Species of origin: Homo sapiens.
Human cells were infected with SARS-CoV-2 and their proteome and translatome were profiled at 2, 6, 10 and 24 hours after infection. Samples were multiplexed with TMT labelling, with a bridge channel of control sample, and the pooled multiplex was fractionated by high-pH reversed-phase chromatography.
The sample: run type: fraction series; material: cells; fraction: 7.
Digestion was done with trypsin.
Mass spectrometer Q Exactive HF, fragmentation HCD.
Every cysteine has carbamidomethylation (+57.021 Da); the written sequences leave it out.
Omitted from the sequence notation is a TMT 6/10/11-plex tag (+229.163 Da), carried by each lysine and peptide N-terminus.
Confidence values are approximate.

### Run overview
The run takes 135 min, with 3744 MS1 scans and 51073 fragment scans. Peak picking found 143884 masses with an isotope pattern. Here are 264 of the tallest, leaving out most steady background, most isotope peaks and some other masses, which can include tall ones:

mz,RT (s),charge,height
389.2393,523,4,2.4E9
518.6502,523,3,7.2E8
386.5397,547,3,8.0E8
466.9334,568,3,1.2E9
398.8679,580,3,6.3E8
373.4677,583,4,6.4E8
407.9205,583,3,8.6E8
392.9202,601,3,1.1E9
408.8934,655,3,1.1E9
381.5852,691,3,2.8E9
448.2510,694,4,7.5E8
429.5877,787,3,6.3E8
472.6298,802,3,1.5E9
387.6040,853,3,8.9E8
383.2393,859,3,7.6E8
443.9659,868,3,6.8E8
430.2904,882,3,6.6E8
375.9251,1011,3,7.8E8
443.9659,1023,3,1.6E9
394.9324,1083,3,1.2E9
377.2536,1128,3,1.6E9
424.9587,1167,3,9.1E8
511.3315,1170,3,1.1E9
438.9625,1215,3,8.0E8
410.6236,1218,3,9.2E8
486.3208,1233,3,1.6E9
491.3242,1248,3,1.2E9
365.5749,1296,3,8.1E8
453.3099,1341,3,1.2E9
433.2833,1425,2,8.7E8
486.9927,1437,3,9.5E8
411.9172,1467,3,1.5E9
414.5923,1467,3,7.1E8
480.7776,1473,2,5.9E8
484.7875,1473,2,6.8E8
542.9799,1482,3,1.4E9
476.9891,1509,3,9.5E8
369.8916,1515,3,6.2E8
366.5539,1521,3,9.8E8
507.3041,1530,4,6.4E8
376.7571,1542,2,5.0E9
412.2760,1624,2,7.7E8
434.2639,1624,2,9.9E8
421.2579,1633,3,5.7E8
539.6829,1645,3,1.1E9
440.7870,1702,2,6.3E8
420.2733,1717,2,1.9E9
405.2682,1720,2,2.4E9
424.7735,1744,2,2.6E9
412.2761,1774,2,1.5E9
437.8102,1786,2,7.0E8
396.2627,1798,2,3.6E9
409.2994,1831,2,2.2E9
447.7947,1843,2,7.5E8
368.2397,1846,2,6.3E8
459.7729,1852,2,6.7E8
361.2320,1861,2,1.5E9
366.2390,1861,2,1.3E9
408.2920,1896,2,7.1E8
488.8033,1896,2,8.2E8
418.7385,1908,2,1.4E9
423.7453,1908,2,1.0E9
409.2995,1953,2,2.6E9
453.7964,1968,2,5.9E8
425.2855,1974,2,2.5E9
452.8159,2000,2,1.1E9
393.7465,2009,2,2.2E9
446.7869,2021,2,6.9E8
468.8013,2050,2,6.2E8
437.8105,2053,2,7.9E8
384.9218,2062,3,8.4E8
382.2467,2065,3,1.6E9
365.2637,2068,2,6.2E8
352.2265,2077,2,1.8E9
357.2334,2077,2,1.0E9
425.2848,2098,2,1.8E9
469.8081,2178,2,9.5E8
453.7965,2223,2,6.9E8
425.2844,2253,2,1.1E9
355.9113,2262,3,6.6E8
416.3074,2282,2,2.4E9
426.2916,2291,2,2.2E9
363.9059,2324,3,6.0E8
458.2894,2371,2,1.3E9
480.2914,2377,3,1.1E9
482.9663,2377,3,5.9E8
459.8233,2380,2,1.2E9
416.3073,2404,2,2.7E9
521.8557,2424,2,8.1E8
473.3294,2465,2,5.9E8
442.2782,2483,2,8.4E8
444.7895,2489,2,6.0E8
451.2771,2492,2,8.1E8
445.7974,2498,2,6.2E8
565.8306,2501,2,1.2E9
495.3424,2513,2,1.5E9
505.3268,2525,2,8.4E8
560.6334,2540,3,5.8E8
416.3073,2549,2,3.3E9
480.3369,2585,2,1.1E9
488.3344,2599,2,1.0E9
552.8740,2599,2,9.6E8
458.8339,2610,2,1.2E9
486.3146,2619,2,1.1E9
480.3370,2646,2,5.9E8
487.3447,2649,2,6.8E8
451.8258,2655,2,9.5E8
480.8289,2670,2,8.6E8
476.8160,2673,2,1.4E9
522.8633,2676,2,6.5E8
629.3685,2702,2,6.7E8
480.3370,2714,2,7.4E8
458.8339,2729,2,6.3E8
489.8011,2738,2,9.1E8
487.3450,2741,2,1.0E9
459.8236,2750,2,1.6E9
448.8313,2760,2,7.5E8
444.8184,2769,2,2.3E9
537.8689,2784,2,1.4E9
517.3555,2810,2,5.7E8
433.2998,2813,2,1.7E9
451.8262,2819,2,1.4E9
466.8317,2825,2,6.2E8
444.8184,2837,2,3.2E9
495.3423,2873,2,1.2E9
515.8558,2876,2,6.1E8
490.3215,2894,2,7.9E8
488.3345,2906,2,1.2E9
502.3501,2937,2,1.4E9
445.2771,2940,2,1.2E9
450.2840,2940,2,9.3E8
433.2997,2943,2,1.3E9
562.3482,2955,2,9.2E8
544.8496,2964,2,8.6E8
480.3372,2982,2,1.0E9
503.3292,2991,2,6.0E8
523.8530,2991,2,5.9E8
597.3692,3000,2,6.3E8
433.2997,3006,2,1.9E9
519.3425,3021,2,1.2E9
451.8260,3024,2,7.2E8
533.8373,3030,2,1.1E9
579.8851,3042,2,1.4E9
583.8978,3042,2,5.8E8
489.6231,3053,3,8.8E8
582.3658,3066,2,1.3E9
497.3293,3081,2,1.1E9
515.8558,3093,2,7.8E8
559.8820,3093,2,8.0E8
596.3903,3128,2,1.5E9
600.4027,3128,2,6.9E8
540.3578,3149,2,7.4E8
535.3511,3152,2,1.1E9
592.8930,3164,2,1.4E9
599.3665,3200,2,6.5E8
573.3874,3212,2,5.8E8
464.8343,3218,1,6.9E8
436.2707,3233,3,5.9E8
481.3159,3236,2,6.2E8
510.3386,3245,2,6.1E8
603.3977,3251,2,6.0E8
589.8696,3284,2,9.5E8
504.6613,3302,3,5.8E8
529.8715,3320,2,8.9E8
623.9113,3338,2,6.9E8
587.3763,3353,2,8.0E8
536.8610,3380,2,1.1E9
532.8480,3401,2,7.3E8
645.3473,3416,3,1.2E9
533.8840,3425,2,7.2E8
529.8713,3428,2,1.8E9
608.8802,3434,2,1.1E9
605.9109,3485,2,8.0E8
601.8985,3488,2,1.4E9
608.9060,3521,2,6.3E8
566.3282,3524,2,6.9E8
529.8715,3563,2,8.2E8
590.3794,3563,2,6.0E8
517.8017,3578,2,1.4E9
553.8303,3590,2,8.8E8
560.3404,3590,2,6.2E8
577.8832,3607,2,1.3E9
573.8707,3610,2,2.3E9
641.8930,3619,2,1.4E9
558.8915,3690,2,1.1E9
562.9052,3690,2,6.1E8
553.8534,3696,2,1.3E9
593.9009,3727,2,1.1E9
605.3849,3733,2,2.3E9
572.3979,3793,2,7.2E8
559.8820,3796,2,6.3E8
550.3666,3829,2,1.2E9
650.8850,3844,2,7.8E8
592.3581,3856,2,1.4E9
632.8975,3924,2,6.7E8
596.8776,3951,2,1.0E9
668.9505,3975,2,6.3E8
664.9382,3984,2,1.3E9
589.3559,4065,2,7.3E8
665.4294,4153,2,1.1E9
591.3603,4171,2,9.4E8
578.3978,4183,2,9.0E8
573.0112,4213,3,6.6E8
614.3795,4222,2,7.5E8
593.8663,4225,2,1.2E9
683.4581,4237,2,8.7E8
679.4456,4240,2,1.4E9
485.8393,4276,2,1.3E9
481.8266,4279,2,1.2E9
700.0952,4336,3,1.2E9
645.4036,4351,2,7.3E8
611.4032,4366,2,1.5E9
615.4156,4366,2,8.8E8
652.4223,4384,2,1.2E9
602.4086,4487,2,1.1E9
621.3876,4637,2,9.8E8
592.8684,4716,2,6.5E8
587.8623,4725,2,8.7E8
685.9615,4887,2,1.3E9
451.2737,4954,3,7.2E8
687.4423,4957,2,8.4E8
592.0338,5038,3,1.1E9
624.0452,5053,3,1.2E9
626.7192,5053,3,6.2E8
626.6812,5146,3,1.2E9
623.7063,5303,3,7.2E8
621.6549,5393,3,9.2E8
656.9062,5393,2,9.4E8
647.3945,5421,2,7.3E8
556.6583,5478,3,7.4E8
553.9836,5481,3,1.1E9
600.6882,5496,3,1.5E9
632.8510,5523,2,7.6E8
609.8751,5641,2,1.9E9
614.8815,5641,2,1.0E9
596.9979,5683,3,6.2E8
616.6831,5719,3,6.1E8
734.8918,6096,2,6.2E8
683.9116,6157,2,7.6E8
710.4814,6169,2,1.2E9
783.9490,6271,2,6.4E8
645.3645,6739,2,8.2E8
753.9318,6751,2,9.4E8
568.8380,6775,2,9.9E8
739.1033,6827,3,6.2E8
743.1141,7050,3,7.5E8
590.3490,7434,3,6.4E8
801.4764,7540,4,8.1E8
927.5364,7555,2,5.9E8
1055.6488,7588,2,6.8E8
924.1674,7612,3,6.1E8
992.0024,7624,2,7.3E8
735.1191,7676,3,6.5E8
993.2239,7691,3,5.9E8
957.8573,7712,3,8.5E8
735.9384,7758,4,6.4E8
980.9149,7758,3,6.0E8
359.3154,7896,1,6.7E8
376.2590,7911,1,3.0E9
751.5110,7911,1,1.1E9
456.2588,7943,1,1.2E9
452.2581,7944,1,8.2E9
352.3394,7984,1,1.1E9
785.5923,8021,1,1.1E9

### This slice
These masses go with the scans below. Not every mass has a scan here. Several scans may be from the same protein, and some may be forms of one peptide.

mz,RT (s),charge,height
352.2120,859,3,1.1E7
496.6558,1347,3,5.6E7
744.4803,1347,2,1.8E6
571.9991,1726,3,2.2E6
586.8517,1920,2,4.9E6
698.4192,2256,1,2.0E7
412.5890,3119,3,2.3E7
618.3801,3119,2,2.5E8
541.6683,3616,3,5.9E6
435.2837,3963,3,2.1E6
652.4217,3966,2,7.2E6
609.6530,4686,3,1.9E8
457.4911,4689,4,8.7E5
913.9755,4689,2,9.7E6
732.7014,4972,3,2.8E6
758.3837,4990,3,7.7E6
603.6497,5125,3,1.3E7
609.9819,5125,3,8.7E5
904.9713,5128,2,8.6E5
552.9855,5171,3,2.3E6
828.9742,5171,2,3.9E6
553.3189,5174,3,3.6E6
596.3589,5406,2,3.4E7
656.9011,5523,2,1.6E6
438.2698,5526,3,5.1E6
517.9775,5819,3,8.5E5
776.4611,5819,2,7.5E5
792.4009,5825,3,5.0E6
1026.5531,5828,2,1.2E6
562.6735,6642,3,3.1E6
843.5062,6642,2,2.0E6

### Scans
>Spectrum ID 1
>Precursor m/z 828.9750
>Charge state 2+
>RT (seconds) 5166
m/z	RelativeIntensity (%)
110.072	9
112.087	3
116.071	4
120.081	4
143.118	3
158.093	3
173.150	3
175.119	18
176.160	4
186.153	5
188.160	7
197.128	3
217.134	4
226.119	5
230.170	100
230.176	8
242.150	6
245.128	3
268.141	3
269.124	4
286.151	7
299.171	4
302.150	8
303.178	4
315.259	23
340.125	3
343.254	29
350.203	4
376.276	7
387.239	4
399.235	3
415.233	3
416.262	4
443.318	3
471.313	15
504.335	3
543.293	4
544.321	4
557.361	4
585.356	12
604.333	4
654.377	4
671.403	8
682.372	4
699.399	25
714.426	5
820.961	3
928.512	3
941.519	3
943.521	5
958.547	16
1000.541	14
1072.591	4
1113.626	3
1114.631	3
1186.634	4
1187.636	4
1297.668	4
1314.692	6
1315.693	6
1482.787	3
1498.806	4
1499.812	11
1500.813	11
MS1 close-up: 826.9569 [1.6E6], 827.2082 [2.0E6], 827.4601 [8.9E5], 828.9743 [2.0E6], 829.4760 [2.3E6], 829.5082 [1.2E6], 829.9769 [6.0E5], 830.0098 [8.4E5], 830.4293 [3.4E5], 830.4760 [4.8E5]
Annotated peaks: 175.119 y1 +R, 303.178 y2 +Q, 416.262 y3 +I, 544.321 y4 +Q, 714.426 y6 +GI, 958.547 y8 +PF, 1072.591 y9 +N, 1186.634 y10 +N, 1314.692 y11 +Q, 343.254 b1 +I, 471.313 b2 +Q, 585.356 b3 +N, 699.399 b4 +N, 943.521 b6 +PF, 1000.541 b7 +G, 1113.626 b8 +I, 158.093 y1-NH3, 286.151 y2-NH3, 399.235 y3-NH3, 941.519 y8-NH3, 1297.668 y11-NH3, 682.372 b4-NH3, 315.259 a1, 443.318 a2, 557.361 a3, 671.403 a4, 217.134 internal PF-CO, 242.150 internal IQ, 245.128 internal PF, 299.171 internal GIQ, 302.150 internal PFG, 415.233 internal PFGI, 543.293 internal PFGIQ, 112.087 immonium R-NH3, 120.081 immonium F, 230.170 cleaved tag, 1114.631 b8 13C, 1187.636 y10 13C, 1315.693 y11 13C
Sequence: IQNNPFGIQIQR
ID confidence: high
Protein: Probable maltase-glucoamylase 2 (MGAM2, Q2M2H8)

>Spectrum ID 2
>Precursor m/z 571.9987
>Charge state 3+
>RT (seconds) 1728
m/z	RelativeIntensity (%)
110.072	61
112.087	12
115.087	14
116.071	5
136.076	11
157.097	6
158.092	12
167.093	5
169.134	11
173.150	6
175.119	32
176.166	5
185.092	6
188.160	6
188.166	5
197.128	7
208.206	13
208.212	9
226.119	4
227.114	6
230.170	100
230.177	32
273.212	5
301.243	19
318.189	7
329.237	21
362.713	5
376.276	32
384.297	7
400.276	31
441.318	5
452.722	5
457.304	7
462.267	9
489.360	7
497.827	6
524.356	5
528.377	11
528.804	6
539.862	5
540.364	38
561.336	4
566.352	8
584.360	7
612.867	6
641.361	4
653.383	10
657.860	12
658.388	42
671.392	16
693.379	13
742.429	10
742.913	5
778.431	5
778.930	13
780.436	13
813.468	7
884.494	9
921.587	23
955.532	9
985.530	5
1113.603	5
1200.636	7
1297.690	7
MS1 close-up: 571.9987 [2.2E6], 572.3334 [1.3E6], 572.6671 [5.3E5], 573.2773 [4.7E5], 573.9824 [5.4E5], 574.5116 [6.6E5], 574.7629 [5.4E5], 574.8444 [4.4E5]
Annotated peaks: 175.119 y1 +R, 462.267 y4 +LSS, 561.336 y5 +V, 658.388 y6 +P, 657.860 y13²⁺, 693.379 y14²⁺ +A, 329.237 b1 +V, 400.276 b2 +A, 584.360 b4 +PS, 671.392 b5 +S, 742.429 b6 +A, 813.468 b7 +A, 528.804 b9²⁺ +SR, 158.092 y1-NH3, 641.361 y6-NH3, 884.494 y8-NH3, 955.532 y9-NH3, 1113.603 y11-NH3, 1200.636 y12-NH3, 1297.690 y13-NH3, 566.352 b4-H2O, 653.383 b5-H2O, 301.243 a1, 112.087 immonium R-NH3, 230.170 cleaved tag
Sequence: VAPSSAASRPVLSSR
ID confidence: high
Protein: AP-4 complex subunit mu-1 (AP4M1, O00189)

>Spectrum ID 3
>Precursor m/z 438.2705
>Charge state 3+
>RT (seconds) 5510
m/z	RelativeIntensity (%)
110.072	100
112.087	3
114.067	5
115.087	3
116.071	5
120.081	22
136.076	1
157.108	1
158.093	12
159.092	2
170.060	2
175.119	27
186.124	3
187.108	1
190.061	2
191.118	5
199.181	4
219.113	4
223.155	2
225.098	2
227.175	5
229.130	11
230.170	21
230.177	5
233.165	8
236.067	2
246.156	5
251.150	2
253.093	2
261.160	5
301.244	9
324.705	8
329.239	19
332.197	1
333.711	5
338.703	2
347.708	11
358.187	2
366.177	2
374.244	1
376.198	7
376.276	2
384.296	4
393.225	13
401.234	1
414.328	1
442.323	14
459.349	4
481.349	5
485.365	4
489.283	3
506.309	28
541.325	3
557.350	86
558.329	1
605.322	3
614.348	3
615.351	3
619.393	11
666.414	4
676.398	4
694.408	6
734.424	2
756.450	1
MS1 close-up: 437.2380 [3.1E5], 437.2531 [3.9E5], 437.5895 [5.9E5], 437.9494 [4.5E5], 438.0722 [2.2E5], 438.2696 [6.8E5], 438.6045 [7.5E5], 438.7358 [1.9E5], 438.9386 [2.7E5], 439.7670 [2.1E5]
Annotated peaks: 175.119 y1 +R, 246.156 y2 +A, 393.225 y3 +F, 506.309 y4 +L, 619.393 y5 +L, 756.450 y6 +H, 329.239 b1 +V, 442.323 b2 +L, 557.350 b3 +D, 694.408 b4 +H, 347.708 b4²⁺, 157.108 y1-H2O, 158.093 y1-NH3, 229.130 y2-NH3, 376.198 y3-NH3, 489.283 y4-NH3, 676.398 b4-H2O, 338.703 b4-H2O²⁺, 301.244 a1, 414.328 a2, 666.414 a4, 191.118 internal FA-CO, 199.181 internal LL-CO, 219.113 internal FA, 223.155 internal HL-CO, 225.098 internal DH-CO, 227.175 internal LL, 233.165 internal LF-CO, 251.150 internal HL, 253.093 internal DH, 261.160 internal LF, 332.197 internal LFA, 366.177 internal LDH, 374.244 internal LLF, 110.072 immonium H, 112.087 immonium R-NH3, 120.081 immonium F, 230.170 cleaved tag
Sequence: VLDHLLFAR
ID confidence: high
Protein: Probable maltase-glucoamylase 2 (MGAM2, Q2M2H8)

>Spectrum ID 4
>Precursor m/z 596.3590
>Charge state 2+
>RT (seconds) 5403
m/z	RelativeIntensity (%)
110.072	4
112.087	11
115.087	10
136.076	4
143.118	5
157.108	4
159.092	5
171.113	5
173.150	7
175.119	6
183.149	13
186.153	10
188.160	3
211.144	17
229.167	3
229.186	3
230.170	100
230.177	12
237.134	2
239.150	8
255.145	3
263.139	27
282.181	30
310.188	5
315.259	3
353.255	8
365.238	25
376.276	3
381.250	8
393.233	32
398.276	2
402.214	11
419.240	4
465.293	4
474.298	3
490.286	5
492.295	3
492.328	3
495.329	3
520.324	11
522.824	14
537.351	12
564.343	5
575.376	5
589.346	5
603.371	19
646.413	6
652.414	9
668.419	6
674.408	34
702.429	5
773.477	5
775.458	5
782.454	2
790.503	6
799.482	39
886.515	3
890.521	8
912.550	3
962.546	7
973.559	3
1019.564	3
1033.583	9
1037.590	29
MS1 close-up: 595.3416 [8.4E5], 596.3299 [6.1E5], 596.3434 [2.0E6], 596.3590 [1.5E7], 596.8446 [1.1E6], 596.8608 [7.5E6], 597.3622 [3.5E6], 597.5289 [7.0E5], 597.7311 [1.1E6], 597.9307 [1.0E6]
Annotated peaks: 263.139 y2 +PF, 419.240 y3 +R, 589.346 y5 +AV, 702.429 y6 +L, 799.482 y7 +P, 393.233 b1 +Y, 490.286 b2 +P, 603.371 b3 +L, 674.408 b4 +A, 773.477 b5 +V, 465.293 b6²⁺ +R, 402.214 y3-NH3, 782.454 y7-NH3, 912.550 b6-NH3, 365.238 a1, 575.376 a3, 646.413 a4, 282.181 internal PLA, 381.250 internal PLAV, 537.351 internal PLAVR, 112.087 immonium R-NH3, 136.076 immonium Y, 230.170 cleaved tag
Sequence: YPLAVRPF
ID confidence: high
Protein: Aspartate--tRNA ligase, cytoplasmic (DARS1, P14868)

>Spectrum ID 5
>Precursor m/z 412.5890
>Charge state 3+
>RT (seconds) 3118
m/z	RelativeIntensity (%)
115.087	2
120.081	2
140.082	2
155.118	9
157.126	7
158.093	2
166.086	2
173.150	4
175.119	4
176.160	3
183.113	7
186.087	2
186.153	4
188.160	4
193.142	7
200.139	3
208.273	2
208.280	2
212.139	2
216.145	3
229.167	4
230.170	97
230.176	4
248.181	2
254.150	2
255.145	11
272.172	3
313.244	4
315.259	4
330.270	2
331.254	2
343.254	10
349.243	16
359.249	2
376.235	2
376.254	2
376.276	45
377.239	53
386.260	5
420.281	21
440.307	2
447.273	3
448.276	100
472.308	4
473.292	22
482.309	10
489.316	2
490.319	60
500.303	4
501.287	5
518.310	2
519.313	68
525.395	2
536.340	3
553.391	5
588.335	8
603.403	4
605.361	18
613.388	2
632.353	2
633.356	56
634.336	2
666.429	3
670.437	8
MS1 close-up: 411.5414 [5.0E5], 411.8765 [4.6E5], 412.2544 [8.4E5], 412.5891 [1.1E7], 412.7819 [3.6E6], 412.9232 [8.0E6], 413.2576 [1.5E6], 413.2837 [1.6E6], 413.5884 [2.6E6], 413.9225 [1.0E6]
Annotated peaks: 376.276 y1 +K, 490.319 y2 +N, 603.403 y3 +I, 377.239 b1 +F, 448.276 b2 +A, 519.313 b3 +A, 633.356 b4 +N, 359.249 y1-NH3, 472.308 y2-H2O, 473.292 y2-NH3, 349.243 a1, 420.281 a2, 605.361 a4, 158.093 internal AN-CO, 186.087 internal AN, 120.081 immonium F, 230.170 cleaved tag
Sequence: FAANINK
ID confidence: high
Protein: Aspartate--tRNA ligase, cytoplasmic (DARS1, P14868)

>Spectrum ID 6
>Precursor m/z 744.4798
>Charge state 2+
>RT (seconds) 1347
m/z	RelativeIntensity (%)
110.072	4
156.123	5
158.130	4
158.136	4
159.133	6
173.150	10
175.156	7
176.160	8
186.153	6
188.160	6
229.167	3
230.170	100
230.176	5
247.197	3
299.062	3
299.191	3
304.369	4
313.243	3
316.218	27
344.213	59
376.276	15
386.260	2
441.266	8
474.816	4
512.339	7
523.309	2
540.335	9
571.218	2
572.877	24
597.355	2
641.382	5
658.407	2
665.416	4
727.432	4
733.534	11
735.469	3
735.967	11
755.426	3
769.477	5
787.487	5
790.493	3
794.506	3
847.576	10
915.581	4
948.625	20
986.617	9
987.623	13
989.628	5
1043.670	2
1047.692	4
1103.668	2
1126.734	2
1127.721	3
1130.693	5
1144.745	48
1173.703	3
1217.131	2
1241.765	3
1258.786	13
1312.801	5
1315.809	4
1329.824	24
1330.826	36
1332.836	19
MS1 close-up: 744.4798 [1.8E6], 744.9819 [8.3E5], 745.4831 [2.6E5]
Annotated peaks: 376.276 y1 +K, 733.534 y2 +K, 847.576 y3 +N, 948.625 y4 +T, 474.816 y4²⁺, 1047.692 y5 +V, 1144.745 y6 +P, 572.877 y6²⁺, 344.213 b1 +N, 441.266 b2 +P, 540.335 b3 +V, 641.382 b4 +T, 755.426 b5 +N, 1126.734 y6-H2O, 1127.721 y6-NH3, 523.309 b3-NH3, 316.218 a1, 512.339 a3, 727.432 a5, 735.469 parent-H2O²⁺, 735.967 parent-NH3²⁺, 769.477 internal PVTNK, 230.170 cleaved tag
Sequence: NPVTNKK
ID confidence: high
Protein: U2 small nuclear ribonucleoprotein A' (SNRPA1, P09661)

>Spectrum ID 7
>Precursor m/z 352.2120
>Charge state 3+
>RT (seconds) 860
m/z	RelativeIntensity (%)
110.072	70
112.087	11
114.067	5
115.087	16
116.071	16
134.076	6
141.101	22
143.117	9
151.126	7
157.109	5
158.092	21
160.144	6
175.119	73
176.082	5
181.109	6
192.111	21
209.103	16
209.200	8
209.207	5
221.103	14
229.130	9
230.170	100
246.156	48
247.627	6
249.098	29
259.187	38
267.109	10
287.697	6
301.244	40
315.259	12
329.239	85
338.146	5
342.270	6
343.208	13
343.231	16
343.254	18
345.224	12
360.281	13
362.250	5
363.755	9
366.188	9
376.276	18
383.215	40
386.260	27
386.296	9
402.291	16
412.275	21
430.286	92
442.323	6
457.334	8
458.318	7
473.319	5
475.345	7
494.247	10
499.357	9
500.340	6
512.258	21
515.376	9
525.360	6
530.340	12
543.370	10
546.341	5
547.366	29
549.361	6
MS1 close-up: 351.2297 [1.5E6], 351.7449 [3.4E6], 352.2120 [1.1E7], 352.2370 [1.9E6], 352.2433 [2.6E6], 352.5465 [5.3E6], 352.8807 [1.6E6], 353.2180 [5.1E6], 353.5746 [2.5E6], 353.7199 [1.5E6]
Annotated peaks: 175.119 y1 +R, 246.156 y2 +A, 383.215 y3 +H, 192.111 y3²⁺, 512.258 y4 +E, 329.239 b1 +V, 430.286 b2 +T, 543.370 b3 +I, 157.109 y1-H2O, 158.092 y1-NH3, 229.130 y2-NH3, 366.188 y3-NH3, 494.247 y4-H2O, 247.627 y4-H2O²⁺, 412.275 b2-H2O, 525.360 b3-H2O, 301.244 a1, 402.291 a2, 515.376 a3, 181.109 internal HA-CO, 209.103 internal HA, 249.098 internal EH-H2O, 267.109 internal EH, 338.146 internal EHA, 110.072 immonium H, 112.087 immonium R-NH3, 230.170 cleaved tag
Sequence: VTIEHAR
ID confidence: high
Protein: Serine/arginine-rich splicing factor 5 (SRSF5, Q13243)

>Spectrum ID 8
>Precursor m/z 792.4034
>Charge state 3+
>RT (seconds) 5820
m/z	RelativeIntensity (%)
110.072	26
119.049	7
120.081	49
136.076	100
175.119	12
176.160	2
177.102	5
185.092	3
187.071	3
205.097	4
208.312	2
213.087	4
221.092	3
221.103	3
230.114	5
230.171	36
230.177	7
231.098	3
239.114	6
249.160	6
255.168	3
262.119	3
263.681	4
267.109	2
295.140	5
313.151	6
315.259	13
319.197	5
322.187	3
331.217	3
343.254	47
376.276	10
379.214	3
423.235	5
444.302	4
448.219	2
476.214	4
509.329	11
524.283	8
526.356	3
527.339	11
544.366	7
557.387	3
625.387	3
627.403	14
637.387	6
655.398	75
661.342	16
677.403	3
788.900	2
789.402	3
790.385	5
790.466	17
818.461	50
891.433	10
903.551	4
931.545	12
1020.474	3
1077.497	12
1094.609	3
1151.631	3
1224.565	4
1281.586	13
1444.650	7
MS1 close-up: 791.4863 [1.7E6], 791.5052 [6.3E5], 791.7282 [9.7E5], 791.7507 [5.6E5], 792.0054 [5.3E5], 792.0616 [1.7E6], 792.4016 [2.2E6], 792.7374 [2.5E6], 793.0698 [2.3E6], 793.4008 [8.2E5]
Annotated peaks: 175.119 y1 +R, 322.187 y2 +F, 423.235 y3 +T, 524.283 y4 +T, 661.342 y5 +H, 790.385 y6 +E, 891.433 y7 +T, 1020.474 y8 +E, 1077.497 y9 +G, 1224.565 y10 +F, 1281.586 y11 +G, 1444.650 y12 +Y, 343.254 b1 +L, 527.339 b3 +PS, 655.398 b4 +Q, 818.461 b5 +Y, 931.545 b6 +I, 1094.609 b7 +Y, 1151.631 b8 +G, 509.329 b3-H2O, 637.387 b4-H2O, 315.259 a1, 627.403 a4, 790.466 a5, 903.551 a6, 177.102 internal GF-CO, 185.092 internal PS, 187.071 internal GE, 205.097 internal GF, 213.087 internal ET-H2O, 221.092 internal YG, 221.103 internal HT-H2O, 231.098 internal ET, 239.114 internal HT, 262.119 internal GFG, 267.109 internal EH, 295.140 internal PSQ-H2O, 313.151 internal PSQ, 476.214 internal PSQY, 110.072 immonium H, 120.081 immonium F, 136.076 immonium Y, 230.171 cleaved tag
Sequence: LPSQYIYGFGETEHTTFR
ID confidence: high
Protein: Probable maltase-glucoamylase 2 (MGAM2, Q2M2H8)

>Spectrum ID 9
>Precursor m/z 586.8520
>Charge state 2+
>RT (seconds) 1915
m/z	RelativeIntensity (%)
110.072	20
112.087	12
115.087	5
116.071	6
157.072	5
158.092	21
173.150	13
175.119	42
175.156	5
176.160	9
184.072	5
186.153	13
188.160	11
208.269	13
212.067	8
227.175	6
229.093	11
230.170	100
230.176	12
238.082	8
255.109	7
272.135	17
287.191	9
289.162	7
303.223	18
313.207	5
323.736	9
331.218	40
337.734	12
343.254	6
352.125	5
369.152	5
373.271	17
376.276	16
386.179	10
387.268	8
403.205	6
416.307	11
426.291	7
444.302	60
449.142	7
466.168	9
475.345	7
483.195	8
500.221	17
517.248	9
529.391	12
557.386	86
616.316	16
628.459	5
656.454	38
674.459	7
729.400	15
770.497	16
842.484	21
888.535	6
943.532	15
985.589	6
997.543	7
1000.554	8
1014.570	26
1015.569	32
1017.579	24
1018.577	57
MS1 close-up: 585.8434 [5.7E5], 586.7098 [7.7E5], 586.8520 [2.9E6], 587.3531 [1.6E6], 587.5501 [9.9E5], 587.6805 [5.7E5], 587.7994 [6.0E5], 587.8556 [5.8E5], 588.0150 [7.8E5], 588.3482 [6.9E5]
Annotated peaks: 175.119 y1 +R, 289.162 y2 +N, 403.205 y3 +N, 517.248 y4 +N, 616.316 y5 +V, 729.400 y6 +L, 842.484 y7 +L, 331.218 b1 +T, 444.302 b2 +L, 557.386 b3 +L, 656.454 b4 +V, 770.497 b5 +N, 158.092 y1-NH3, 272.135 y2-NH3, 386.179 y3-NH3, 500.221 y4-NH3, 426.291 b2-H2O, 303.223 a1, 416.307 a2, 529.391 a3, 628.459 a4, 227.175 internal LL, 229.093 internal NN, 112.087 immonium R-NH3, 230.170 cleaved tag
Sequence: TLLVNNNR
ID confidence: high
Protein: U2 small nuclear ribonucleoprotein A' (SNRPA1, P09661)

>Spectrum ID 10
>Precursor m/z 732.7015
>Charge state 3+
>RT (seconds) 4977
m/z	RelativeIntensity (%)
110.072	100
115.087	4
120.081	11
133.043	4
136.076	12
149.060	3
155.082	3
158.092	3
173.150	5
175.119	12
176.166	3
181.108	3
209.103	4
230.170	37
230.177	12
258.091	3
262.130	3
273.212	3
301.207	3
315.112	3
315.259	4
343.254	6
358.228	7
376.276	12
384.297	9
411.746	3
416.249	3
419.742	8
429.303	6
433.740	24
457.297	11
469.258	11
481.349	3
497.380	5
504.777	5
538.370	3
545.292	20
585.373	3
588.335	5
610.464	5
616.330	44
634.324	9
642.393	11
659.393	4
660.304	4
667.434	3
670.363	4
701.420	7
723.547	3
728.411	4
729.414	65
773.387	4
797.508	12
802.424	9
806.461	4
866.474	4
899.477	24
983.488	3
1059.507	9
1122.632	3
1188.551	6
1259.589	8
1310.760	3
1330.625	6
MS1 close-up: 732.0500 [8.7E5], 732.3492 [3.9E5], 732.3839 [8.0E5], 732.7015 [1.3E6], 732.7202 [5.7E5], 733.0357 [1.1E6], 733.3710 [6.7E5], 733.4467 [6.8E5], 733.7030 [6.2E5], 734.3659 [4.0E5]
Annotated peaks: 175.119 y1 +R, 585.373 y5, 642.393 y6 +G, 802.424 y7 +C, 899.477 y8 +P, 1059.507 y9 +C, 1188.551 y10 +E, 1259.589 y11 +A, 1330.625 y12 +A, 416.249 b1 +W, 545.292 b2 +E, 616.330 b3 +A, 729.414 b4 +L, 866.474 b5 +H, 433.740 b5²⁺, 469.258 b6²⁺ +A, 504.777 b7²⁺ +A, 158.092 y1-NH3, 588.335 a3, 701.420 a4, 155.082 internal GP, 181.108 internal HA-CO, 209.103 internal HA, 258.091 internal CP, 315.112 internal PCG, 110.072 immonium H, 133.043 immonium C(cam), 230.170 cleaved tag
Sequence: WEALHAAECPCGPSLIR
ID confidence: high
Protein: Holocytochrome c-type synthase (HCCS, P53701)
Probable second peptide in the scan: IQTSFYELPTDSHASLR, 3+, precursor 732.05. Ions: 659.393 b4, 670.363 y6, 806.461 b5, 983.488 y9

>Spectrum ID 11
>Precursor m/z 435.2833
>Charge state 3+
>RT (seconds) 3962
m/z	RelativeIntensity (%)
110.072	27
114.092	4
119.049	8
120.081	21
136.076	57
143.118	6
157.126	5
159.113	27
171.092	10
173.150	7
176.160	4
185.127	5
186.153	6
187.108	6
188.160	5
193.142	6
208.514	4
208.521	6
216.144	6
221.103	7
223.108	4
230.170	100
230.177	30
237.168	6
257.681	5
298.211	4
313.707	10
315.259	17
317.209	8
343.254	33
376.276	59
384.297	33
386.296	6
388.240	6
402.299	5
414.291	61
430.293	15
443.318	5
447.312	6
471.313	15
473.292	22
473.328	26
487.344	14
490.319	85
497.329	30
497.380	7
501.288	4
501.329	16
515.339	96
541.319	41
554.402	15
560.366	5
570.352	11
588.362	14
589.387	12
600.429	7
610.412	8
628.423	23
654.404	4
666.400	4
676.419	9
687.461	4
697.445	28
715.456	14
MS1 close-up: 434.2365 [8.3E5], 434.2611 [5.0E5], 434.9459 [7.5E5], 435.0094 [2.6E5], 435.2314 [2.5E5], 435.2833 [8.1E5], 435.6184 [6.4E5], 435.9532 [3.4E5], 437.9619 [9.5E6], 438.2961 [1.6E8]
Annotated peaks: 376.276 y1 +K, 490.319 y2 +N, 589.387 y3 +V, 676.419 y4 +S, 343.254 b1 +L, 414.291 b2 +A, 515.339 b3 +T, 628.423 b4 +I, 715.456 b5 +S, 473.292 y2-NH3, 497.329 b3-H2O, 610.412 b4-H2O, 697.445 b5-H2O, 315.259 a1, 386.296 a2, 487.344 a3, 600.429 a4, 687.461 a5, 159.113 internal SV-CO, 187.108 internal SV, 230.170 cleaved tag
Sequence: LATISVNK
ID confidence: high
Protein: Prenylcysteine oxidase 1-like (PCYOX1L, Q8NBM8)

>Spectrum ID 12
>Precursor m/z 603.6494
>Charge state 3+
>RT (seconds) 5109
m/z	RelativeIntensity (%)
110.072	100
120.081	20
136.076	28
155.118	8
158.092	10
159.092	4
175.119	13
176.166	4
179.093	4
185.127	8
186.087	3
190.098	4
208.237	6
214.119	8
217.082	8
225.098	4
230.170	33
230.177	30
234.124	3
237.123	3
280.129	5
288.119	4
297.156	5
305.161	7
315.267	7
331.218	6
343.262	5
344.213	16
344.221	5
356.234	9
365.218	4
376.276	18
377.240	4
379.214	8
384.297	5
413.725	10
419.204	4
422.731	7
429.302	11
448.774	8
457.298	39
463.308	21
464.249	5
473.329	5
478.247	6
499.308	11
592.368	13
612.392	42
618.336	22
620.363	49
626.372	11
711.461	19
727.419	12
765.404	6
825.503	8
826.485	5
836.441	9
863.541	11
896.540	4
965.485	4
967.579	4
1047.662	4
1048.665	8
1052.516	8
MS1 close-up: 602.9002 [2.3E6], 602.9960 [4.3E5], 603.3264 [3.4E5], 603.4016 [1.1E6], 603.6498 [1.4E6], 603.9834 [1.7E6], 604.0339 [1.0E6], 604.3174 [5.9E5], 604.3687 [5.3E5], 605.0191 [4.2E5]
Annotated peaks: 175.119 y1 +R, 618.336 y5, 765.404 y6 +F, 836.441 y7 +A, 965.485 y8 +E, 1052.516 y9 +S, 344.213 b1 +N, 457.298 b2 +L, 620.363 b3 +Y, 379.214 b4²⁺ +H, 422.731 b5²⁺ +S, 158.092 y1-NH3, 305.161 y2-NH3, 419.204 y3-NH3, 413.725 b5-H2O²⁺, 478.247 b6-H2O²⁺, 429.302 a2, 592.368 a3, 217.082 internal SE, 225.098 internal HS, 288.119 internal SEA, 297.156 internal S(-h2o)IN, 110.072 immonium H, 120.081 immonium F, 136.076 immonium Y, 230.170 cleaved tag
Sequence: NLYHSEAFS(-h2o)INFR
ID confidence: fairly high
Protein: Alpha-1-antiproteinase (SERPINA1, P34955, Bos taurus), a common contaminant

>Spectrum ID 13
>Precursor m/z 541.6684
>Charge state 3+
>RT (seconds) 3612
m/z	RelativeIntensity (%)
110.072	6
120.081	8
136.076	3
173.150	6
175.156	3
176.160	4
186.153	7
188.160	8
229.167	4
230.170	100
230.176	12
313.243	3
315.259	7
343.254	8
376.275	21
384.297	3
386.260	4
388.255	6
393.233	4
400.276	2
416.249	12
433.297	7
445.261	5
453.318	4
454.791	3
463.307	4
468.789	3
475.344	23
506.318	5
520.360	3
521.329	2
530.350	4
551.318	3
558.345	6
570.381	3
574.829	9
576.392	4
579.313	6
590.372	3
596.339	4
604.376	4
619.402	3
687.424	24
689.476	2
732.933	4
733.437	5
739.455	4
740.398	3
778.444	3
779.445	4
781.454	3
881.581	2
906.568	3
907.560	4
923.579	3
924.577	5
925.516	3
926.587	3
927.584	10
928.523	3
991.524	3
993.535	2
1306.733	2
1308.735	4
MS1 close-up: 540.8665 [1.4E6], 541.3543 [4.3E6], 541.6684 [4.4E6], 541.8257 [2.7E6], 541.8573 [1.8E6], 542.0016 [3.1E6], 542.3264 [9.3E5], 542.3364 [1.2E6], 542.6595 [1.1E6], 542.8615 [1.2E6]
Annotated peaks: 376.275 y1 +K, 475.344 y2 +V, 590.372 y3 +D, 687.424 y4 +P, 604.376 y6²⁺ +YK, 416.249 b1 +W, 579.313 b2 +Y, 468.789 b3²⁺ +K, 574.829 b5²⁺ +PD, 388.255 a1, 551.318 a2, 136.076 immonium Y, 230.170 cleaved tag
Sequence: WYKPDVK
ID confidence: high
Protein: Protein Abitram (ABITRAM, Q9NX38)

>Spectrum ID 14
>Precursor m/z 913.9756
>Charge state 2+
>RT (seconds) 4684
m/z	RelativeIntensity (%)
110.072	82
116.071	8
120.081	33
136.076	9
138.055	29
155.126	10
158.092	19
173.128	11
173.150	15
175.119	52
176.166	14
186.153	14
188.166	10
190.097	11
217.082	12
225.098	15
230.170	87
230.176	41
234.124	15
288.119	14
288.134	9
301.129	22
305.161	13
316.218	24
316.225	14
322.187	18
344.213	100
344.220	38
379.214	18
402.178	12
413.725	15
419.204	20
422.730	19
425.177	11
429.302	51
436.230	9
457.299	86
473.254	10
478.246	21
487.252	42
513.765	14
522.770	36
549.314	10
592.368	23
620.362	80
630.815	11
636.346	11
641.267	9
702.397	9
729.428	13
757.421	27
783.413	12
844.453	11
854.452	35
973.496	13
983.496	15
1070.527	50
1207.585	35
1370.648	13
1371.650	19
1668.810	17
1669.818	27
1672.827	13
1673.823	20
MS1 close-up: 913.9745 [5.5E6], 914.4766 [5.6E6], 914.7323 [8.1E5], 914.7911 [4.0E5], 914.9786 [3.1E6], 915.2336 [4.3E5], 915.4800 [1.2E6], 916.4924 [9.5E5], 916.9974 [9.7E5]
Against scan 12, this peptide measures about 18.01 Da heavier. Shared peaks include scan 12's b1, b2, b3 and y1. Shifted by that mass: scan 12's y5 to 636.346, y6 to 783.413, y7 to 854.452, y8 to 983.496, y9 to 1070.527.
Annotated peaks: 175.119 y1 +R, 322.187 y2 +F, 436.230 y3 +N, 549.314 y4 +I, 636.346 y5 +S, 783.413 y6 +F, 854.452 y7 +A, 983.496 y8 +E, 1070.527 y9 +S, 1207.585 y10 +H, 1370.648 y11 +Y, 344.213 b1 +N, 457.299 b2 +L, 620.362 b3 +Y, 757.421 b4 +H, 844.453 b5 +S, 973.496 b6 +E, 487.252 b6²⁺, 522.770 b7²⁺ +A, 158.092 y1-NH3, 305.161 y2-NH3, 419.204 y3-NH3, 478.246 b6-H2O²⁺, 513.765 b7-H2O²⁺, 630.815 b9-H2O²⁺, 316.218 a1, 429.302 a2, 592.368 a3, 729.428 a4, 217.082 internal SE, 225.098 internal HS, 288.119 internal SEA, 301.129 internal YH, 425.177 internal HSEA, 110.072 immonium H, 120.081 immonium F, 136.076 immonium Y, 230.170 cleaved tag, 1371.650 y11 13C
Sequence: NLYHSEAFSINFR
ID confidence: high
Protein: Alpha-1-antiproteinase (SERPINA1, P34955, Bos taurus), a common contaminant

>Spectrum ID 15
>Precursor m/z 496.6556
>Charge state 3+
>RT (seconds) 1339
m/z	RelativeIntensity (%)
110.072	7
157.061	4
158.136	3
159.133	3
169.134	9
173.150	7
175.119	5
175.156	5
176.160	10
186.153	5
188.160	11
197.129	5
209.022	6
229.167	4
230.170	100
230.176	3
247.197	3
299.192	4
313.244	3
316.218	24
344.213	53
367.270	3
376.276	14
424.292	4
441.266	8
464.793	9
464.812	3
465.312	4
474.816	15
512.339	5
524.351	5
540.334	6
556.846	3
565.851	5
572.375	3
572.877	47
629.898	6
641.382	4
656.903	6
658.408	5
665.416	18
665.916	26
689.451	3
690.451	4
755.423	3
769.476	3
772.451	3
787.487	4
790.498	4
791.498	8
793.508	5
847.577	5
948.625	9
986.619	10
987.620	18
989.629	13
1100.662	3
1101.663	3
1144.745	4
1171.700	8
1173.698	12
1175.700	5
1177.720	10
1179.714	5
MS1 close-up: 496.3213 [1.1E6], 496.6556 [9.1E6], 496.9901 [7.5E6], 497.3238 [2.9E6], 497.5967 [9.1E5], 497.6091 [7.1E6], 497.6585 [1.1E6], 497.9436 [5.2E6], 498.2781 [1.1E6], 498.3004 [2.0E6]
The same neutral mass as scan 6, in a different charge state and at about the same time. Recurring here: scan 6's b4, b5, y1, y3, y4, y4²⁺, y6 and y6²⁺.
Annotated peaks: 376.276 y1 +K, 367.270 y2²⁺ +K, 847.577 y3 +N, 424.292 y3²⁺, 948.625 y4 +T, 474.816 y4²⁺, 524.351 y5²⁺ +V, 1144.745 y6 +P, 572.877 y6²⁺, 344.213 b1 +N, 441.266 b2 +P, 540.334 b3 +V, 641.382 b4 +T, 755.423 b5 +N, 556.846 b6²⁺ +K, 316.218 a1, 512.339 a3, 769.476 internal PVTNK, 230.170 cleaved tag
Sequence: NPVTNKK
ID confidence: high
Protein: U2 small nuclear ribonucleoprotein A' (SNRPA1, P09661)

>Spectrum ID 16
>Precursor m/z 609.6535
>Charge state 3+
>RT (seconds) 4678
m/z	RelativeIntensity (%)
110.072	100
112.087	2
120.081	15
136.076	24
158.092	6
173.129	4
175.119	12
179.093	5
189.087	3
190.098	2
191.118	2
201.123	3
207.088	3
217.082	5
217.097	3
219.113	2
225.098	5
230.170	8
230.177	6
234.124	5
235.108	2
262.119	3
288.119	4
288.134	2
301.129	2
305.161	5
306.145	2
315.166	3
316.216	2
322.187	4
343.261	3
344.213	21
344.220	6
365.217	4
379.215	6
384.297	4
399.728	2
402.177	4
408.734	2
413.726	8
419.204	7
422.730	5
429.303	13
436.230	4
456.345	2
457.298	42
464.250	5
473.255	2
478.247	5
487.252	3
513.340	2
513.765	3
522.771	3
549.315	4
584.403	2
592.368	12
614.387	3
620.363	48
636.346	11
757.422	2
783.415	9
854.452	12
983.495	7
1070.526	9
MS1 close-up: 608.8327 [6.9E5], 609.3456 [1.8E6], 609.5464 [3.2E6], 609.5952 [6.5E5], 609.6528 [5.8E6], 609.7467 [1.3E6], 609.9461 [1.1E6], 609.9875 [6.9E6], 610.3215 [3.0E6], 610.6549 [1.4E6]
The same neutral mass as scan 14, at another charge and at about the same time. Shared peaks include that scan's y2, y3, y4, y5, y6, y7, y8 and y9.
Annotated peaks: 175.119 y1 +R, 322.187 y2 +F, 436.230 y3 +N, 549.315 y4 +I, 636.346 y5 +S, 783.415 y6 +F, 854.452 y7 +A, 983.495 y8 +E, 1070.526 y9 +S, 344.213 b1 +N, 457.298 b2 +L, 620.363 b3 +Y, 757.422 b4 +H, 379.215 b4²⁺, 422.730 b5²⁺ +S, 487.252 b6²⁺ +E, 522.771 b7²⁺ +A, 158.092 y1-NH3, 305.161 y2-NH3, 419.204 y3-NH3, 413.726 b5-H2O²⁺, 478.247 b6-H2O²⁺, 513.765 b7-H2O²⁺, 316.216 a1, 429.303 a2, 592.368 a3, 173.129 internal SI-CO, 189.087 internal SE-CO, 191.118 internal AF-CO, 201.123 internal SI, 207.088 internal HS-H2O, 217.082 internal SE, 217.097 internal FS-H2O, 219.113 internal AF, 225.098 internal HS, 234.124 internal NF-CO, 235.108 internal FS, 262.119 internal NF, 288.119 internal SEA, 288.134 internal AFS-H2O, 301.129 internal YH, 306.145 internal AFS, 315.166 internal SIN, 110.072 immonium H, 112.087 immonium R-NH3, 120.081 immonium F, 136.076 immonium Y, 230.170 cleaved tag
Sequence: NLYHSEAFSINFR
ID confidence: high
Protein: Alpha-1-antiproteinase (SERPINA1, P34955, Bos taurus), a common contaminant

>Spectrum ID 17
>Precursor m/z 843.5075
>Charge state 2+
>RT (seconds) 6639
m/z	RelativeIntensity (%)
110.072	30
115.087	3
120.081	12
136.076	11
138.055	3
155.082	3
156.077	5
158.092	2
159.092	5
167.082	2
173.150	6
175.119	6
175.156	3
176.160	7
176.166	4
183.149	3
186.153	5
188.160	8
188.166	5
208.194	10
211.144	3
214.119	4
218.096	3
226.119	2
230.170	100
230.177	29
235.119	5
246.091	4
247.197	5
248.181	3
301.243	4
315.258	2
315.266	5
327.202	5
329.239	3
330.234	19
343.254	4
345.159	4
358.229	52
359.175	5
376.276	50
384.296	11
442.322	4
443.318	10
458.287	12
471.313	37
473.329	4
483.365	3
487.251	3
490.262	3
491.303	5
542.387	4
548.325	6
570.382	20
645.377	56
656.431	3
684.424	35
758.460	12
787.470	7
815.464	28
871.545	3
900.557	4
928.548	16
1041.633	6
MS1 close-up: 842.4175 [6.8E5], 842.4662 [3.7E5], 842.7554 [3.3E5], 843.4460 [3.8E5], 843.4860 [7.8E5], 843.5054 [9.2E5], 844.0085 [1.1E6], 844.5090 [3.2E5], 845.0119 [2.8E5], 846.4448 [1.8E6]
Annotated peaks: 376.276 y1 +K, 491.303 y2 +D, 548.325 y3 +G, 645.377 y4 +P, 758.460 y5 +L, 871.545 y6 +L, 358.229 b1 +Q, 471.313 b2 +L, 570.382 b3 +V, 684.424 b4 +N, 815.464 b5 +M, 928.548 b6 +L, 1041.633 b7 +L, 330.234 a1, 443.318 a2, 542.387 a3, 656.431 a4, 787.470 a5, 900.557 a6, 155.082 internal PG, 183.149 internal LP-CO, 211.144 internal LP, 214.119 internal VN, 218.096 internal NM-CO, 246.091 internal NM, 327.202 internal LVN, 345.159 internal VNM, 359.175 internal NML, 230.170 cleaved tag
Sequence: QLVNMLLPGDK
ID confidence: high
Protein: Probable maltase-glucoamylase 2 (MGAM2, Q2M2H8)

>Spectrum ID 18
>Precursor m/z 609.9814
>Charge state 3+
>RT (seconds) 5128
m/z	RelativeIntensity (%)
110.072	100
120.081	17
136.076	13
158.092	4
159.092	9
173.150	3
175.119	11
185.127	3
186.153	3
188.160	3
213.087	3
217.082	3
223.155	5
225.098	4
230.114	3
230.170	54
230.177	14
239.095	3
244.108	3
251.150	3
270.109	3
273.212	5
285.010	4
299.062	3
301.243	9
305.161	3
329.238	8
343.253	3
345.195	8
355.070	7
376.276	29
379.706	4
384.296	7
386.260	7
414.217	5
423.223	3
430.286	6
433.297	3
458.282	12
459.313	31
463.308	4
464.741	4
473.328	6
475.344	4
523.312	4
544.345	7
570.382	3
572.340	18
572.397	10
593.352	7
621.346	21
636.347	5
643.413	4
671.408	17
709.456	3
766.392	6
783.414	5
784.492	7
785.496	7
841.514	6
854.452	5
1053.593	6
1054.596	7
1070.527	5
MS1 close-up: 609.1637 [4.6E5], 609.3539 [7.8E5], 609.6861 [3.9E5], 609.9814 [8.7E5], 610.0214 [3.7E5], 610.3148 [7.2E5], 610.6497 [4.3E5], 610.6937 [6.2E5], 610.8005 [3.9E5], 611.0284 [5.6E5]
Compared with scan 16, this peptide measures about 0.98 Da heavier. The peaks in common include that scan's y1, y5, y6, y7 and y9. Moved by the same mass, divided by the ion's charge: scan 16's b1 to 345.195, b2 to 458.282, b3 to 621.346, b4²⁺ to 379.706, b5²⁺ to 423.223.
Annotated peaks: 175.119 y1 +R, 636.347 y5, 783.414 y6 +F, 854.452 y7 +A, 1070.527 y9 +SE, 345.195 b1 +N(deam), 458.282 b2 +L, 621.346 b3 +Y, 379.706 b4²⁺ +H, 423.223 b5²⁺ +S, 158.092 y1-NH3, 305.161 y2-NH3, 766.392 y6-NH3, 414.217 b5-H2O²⁺, 430.286 a2, 593.352 a3, 217.082 internal SE, 225.098 internal HS, 110.072 immonium H, 120.081 immonium F, 136.076 immonium Y, 230.170 cleaved tag
Sequence: N(deam)LYHSEAFSINFR
ID confidence: high
Protein: Alpha-1-antiproteinase (SERPINA1, P34955, Bos taurus), a common contaminant

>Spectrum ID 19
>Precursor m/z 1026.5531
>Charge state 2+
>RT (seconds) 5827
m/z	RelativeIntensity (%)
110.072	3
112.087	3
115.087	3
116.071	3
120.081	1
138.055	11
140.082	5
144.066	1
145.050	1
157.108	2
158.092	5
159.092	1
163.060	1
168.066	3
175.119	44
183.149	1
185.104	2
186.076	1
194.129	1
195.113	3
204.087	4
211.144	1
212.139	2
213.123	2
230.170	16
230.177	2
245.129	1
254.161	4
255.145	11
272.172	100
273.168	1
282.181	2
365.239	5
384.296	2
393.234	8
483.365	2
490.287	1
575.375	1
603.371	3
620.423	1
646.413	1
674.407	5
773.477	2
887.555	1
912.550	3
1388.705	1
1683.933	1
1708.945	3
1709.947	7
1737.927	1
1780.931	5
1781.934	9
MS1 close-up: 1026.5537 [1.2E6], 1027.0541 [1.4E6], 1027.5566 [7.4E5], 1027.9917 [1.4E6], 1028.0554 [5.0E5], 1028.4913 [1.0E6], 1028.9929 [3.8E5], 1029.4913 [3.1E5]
Against scan 4, this peptide measures about 860.39 Da heavier. Shared peaks include that scan's b1, b2, b3, b4 and b5.
Annotated peaks: 175.119 y1 +R, 272.172 y2 +P, 393.234 b1 +Y, 490.287 b2 +P, 603.371 b3 +L, 674.407 b4 +A, 773.477 b5 +V, 1780.931 b13, 157.108 y1-H2O, 158.092 y1-NH3, 254.161 y2-H2O, 255.145 y2-NH3, 912.550 b6-NH3, 365.239 a1, 575.375 a3, 646.413 a4, 183.149 internal PL-CO, 211.144 internal PL, 245.129 internal PF, 282.181 internal PLA, 112.087 immonium R-NH3, 120.081 immonium F, 230.170 cleaved tag, 1781.934 b13 13C
Sequence: YPLAVRPFYTMPDPR
ID confidence: high
Protein: Aspartate--tRNA ligase, cytoplasmic (DARS1, P14868)

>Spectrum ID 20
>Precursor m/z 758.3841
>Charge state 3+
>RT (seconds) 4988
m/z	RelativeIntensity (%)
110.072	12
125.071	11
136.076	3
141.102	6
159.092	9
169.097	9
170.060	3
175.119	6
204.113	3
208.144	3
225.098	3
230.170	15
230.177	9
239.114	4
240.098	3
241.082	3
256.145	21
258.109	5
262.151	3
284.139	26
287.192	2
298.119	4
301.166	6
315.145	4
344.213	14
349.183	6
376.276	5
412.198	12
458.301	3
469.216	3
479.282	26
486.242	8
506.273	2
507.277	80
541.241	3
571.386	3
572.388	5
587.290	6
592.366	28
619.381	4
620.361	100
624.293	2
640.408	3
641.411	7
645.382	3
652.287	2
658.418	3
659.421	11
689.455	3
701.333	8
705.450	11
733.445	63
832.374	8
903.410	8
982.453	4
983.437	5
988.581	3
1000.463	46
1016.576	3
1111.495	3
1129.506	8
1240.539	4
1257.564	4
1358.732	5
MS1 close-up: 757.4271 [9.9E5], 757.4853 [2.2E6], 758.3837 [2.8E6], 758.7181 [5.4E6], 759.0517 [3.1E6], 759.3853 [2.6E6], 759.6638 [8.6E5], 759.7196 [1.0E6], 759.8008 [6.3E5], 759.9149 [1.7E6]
Annotated peaks: 175.119 y1 +R, 262.151 y2 +S, 349.183 y3 +S, 486.242 y4 +H, 587.290 y5 +T, 701.333 y6 +N, 832.374 y7 +M, 903.410 y8 +A, 1000.463 y9 +P, 1129.506 y10 +E, 1257.564 y11 +Q, 287.192 b1 +G, 344.213 b2 +G, 507.277 b3 +Y, 620.361 b4 +I, 733.445 b5 +L, 1016.576 b7 +PW, 469.216 y4-NH3, 982.453 y9-H2O, 983.437 y9-NH3, 1111.495 y10-H2O, 1240.539 y11-NH3, 479.282 a3, 592.366 a4, 705.450 a5, 988.581 a7, 141.102 internal PA-CO, 169.097 internal PA, 225.098 internal HS, 239.114 internal TH, 240.098 internal QE-H2O, 256.145 internal PW-CO, 258.109 internal QE, 284.139 internal PW, 315.145 internal WQ, 412.198 internal PWQ, 541.241 internal PWQE, 652.287 internal PAMNTH, 110.072 immonium H, 136.076 immonium Y, 159.092 immonium W, 230.170 cleaved tag
Sequence: GGYILPWQEPAMNTHSSR
ID confidence: high
Protein: Probable maltase-glucoamylase 2 (MGAM2, Q2M2H8)

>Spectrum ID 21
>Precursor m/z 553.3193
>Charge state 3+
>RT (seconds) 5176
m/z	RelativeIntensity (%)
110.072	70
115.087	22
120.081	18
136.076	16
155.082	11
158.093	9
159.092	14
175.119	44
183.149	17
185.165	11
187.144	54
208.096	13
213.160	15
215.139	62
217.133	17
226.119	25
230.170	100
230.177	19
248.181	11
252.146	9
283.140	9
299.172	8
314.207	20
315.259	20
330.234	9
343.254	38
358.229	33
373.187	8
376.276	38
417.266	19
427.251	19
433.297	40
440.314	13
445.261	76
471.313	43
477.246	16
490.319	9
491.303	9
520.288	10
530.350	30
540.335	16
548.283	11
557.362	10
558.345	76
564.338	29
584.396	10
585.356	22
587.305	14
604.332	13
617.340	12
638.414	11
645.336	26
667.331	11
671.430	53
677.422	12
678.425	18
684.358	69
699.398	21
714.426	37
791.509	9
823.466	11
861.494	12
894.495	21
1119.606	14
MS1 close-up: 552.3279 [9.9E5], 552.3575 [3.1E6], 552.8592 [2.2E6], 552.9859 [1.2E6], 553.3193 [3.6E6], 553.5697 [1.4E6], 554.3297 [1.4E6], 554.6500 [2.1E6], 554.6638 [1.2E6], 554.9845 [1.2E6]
Annotated peaks: 175.119 y1 +R, 714.426 y6, 861.494 y7 +F, 343.254 b1 +I, 471.313 b2 +Q, 585.356 b3 +N, 699.398 b4 +N, 158.093 y1-NH3, 315.259 a1, 557.362 a3, 120.081 immonium F, 230.170 cleaved tag
Sequence: IQNNPFGIQIQR via the M+1 peak
ID confidence: high
Protein: Probable maltase-glucoamylase 2 (MGAM2, Q2M2H8)

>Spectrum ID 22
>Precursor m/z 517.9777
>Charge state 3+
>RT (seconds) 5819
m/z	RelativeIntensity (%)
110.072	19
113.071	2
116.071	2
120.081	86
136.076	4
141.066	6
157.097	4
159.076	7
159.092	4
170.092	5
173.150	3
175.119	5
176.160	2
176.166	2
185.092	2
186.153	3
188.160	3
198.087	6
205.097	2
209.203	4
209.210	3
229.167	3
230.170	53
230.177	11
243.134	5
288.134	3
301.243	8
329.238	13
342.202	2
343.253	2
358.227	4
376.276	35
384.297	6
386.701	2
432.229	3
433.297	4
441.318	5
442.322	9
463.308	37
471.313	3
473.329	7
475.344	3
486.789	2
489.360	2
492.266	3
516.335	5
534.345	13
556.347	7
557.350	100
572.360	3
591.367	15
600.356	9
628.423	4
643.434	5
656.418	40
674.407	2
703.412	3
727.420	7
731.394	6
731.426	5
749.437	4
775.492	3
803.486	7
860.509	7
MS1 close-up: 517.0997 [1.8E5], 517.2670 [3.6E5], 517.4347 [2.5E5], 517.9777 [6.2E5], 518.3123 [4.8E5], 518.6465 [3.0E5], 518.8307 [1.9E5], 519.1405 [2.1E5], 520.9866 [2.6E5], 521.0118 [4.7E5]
Annotated peaks: 376.276 y1 +K, 463.308 y2 +S, 534.345 y3 +A, 591.367 y4 +G, 749.437 y6 +GT, 329.238 b1 +V, 442.322 b2 +L, 557.350 b3 +D, 656.418 b4 +V, 803.486 b5 +F, 860.509 b6 +G, 516.335 y3-H2O, 674.407 y5-H2O, 731.426 y6-H2O, 301.243 a1, 628.423 a4, 775.492 a5, 141.066 internal GT-H2O, 159.076 internal GT, 205.097 internal FG, 120.081 immonium F, 230.170 cleaved tag
Sequence: VLDVFGTGASK
ID confidence: high
Protein: Transmembrane protein 135 (TMEM135, Q86UB9)

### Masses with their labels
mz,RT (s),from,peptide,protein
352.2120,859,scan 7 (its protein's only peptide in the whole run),VTIEHAR,SRSF5 (rests on one peptide)
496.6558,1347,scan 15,NPVTNKK,SNRPA1
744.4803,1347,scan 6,NPVTNKK,SNRPA1
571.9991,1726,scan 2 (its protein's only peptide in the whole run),VAPSSAASRPVLSSR,AP4M1 (rests on one peptide)
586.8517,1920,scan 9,TLLVNNNR,SNRPA1
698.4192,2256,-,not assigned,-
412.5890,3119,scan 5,FAANINK,DARS1
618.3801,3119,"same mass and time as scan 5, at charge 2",FAANINK,DARS1
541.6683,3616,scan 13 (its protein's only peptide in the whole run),WYKPDVK,ABITRAM (rests on one peptide)
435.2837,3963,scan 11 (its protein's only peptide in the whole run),LATISVNK,PCYOX1L (rests on one peptide)
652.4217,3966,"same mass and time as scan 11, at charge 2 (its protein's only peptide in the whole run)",LATISVNK,PCYOX1L (rests on one peptide)
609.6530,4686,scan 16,NLYHSEAFSINFR,"SERPINA1 of Bos taurus, a contaminant"
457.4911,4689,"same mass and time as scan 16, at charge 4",NLYHSEAFSINFR,"SERPINA1 of Bos taurus, a contaminant"
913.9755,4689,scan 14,NLYHSEAFSINFR,"SERPINA1 of Bos taurus, a contaminant"
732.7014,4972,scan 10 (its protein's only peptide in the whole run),WEALHAAECPCGPSLIR,HCCS (rests on one peptide)
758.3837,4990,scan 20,GGYILPWQEPAMNTHSSR,MGAM2
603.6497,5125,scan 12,NLYHSEAFS(-h2o)INFR,"SERPINA1 of Bos taurus, a contaminant"
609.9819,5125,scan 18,N(deam)LYHSEAFSINFR,"SERPINA1 of Bos taurus, a contaminant"
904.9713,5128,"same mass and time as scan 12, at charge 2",NLYHSEAFS(-h2o)INFR,"SERPINA1 of Bos taurus, a contaminant"
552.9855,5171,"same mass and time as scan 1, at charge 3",IQNNPFGIQIQR,MGAM2
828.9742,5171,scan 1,IQNNPFGIQIQR,MGAM2
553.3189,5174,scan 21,IQNNPFGIQIQR via the M+1 peak,MGAM2
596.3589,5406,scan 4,YPLAVRPF,DARS1
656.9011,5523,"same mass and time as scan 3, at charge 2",VLDHLLFAR,MGAM2
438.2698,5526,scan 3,VLDHLLFAR,MGAM2
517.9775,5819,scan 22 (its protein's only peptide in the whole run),VLDVFGTGASK,TMEM135 (rests on one peptide)
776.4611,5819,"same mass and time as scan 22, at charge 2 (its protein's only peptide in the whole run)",VLDVFGTGASK,TMEM135 (rests on one peptide)
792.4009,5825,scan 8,LPSQYIYGFGETEHTTFR,MGAM2
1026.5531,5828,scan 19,YPLAVRPFYTMPDPR,DARS1
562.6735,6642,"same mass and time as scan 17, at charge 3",QLVNMLLPGDK,MGAM2
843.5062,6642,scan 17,QLVNMLLPGDK,MGAM2

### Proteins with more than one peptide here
- Scans 1, 3, 8, 17, 20 and 21: 5 peptides of Probable maltase-glucoamylase 2 (MGAM2, Q2M2H8). These scans cover residues 507-515, 749-759, 1043-1054, 1082-1099 and 1667-1684 of its 2515 residues.
- Scans 4, 5 and 19: 3 peptides of Aspartate--tRNA ligase, cytoplasmic (DARS1, P14868). These scans cover residues 104-110 and 394-408 of its 501 residues.
- Scans 6, 9 and 15: 2 peptides of U2 small nuclear ribonucleoprotein A' (SNRPA1, P09661). These scans cover residues 68-75 and 123-129 of its 255 residues.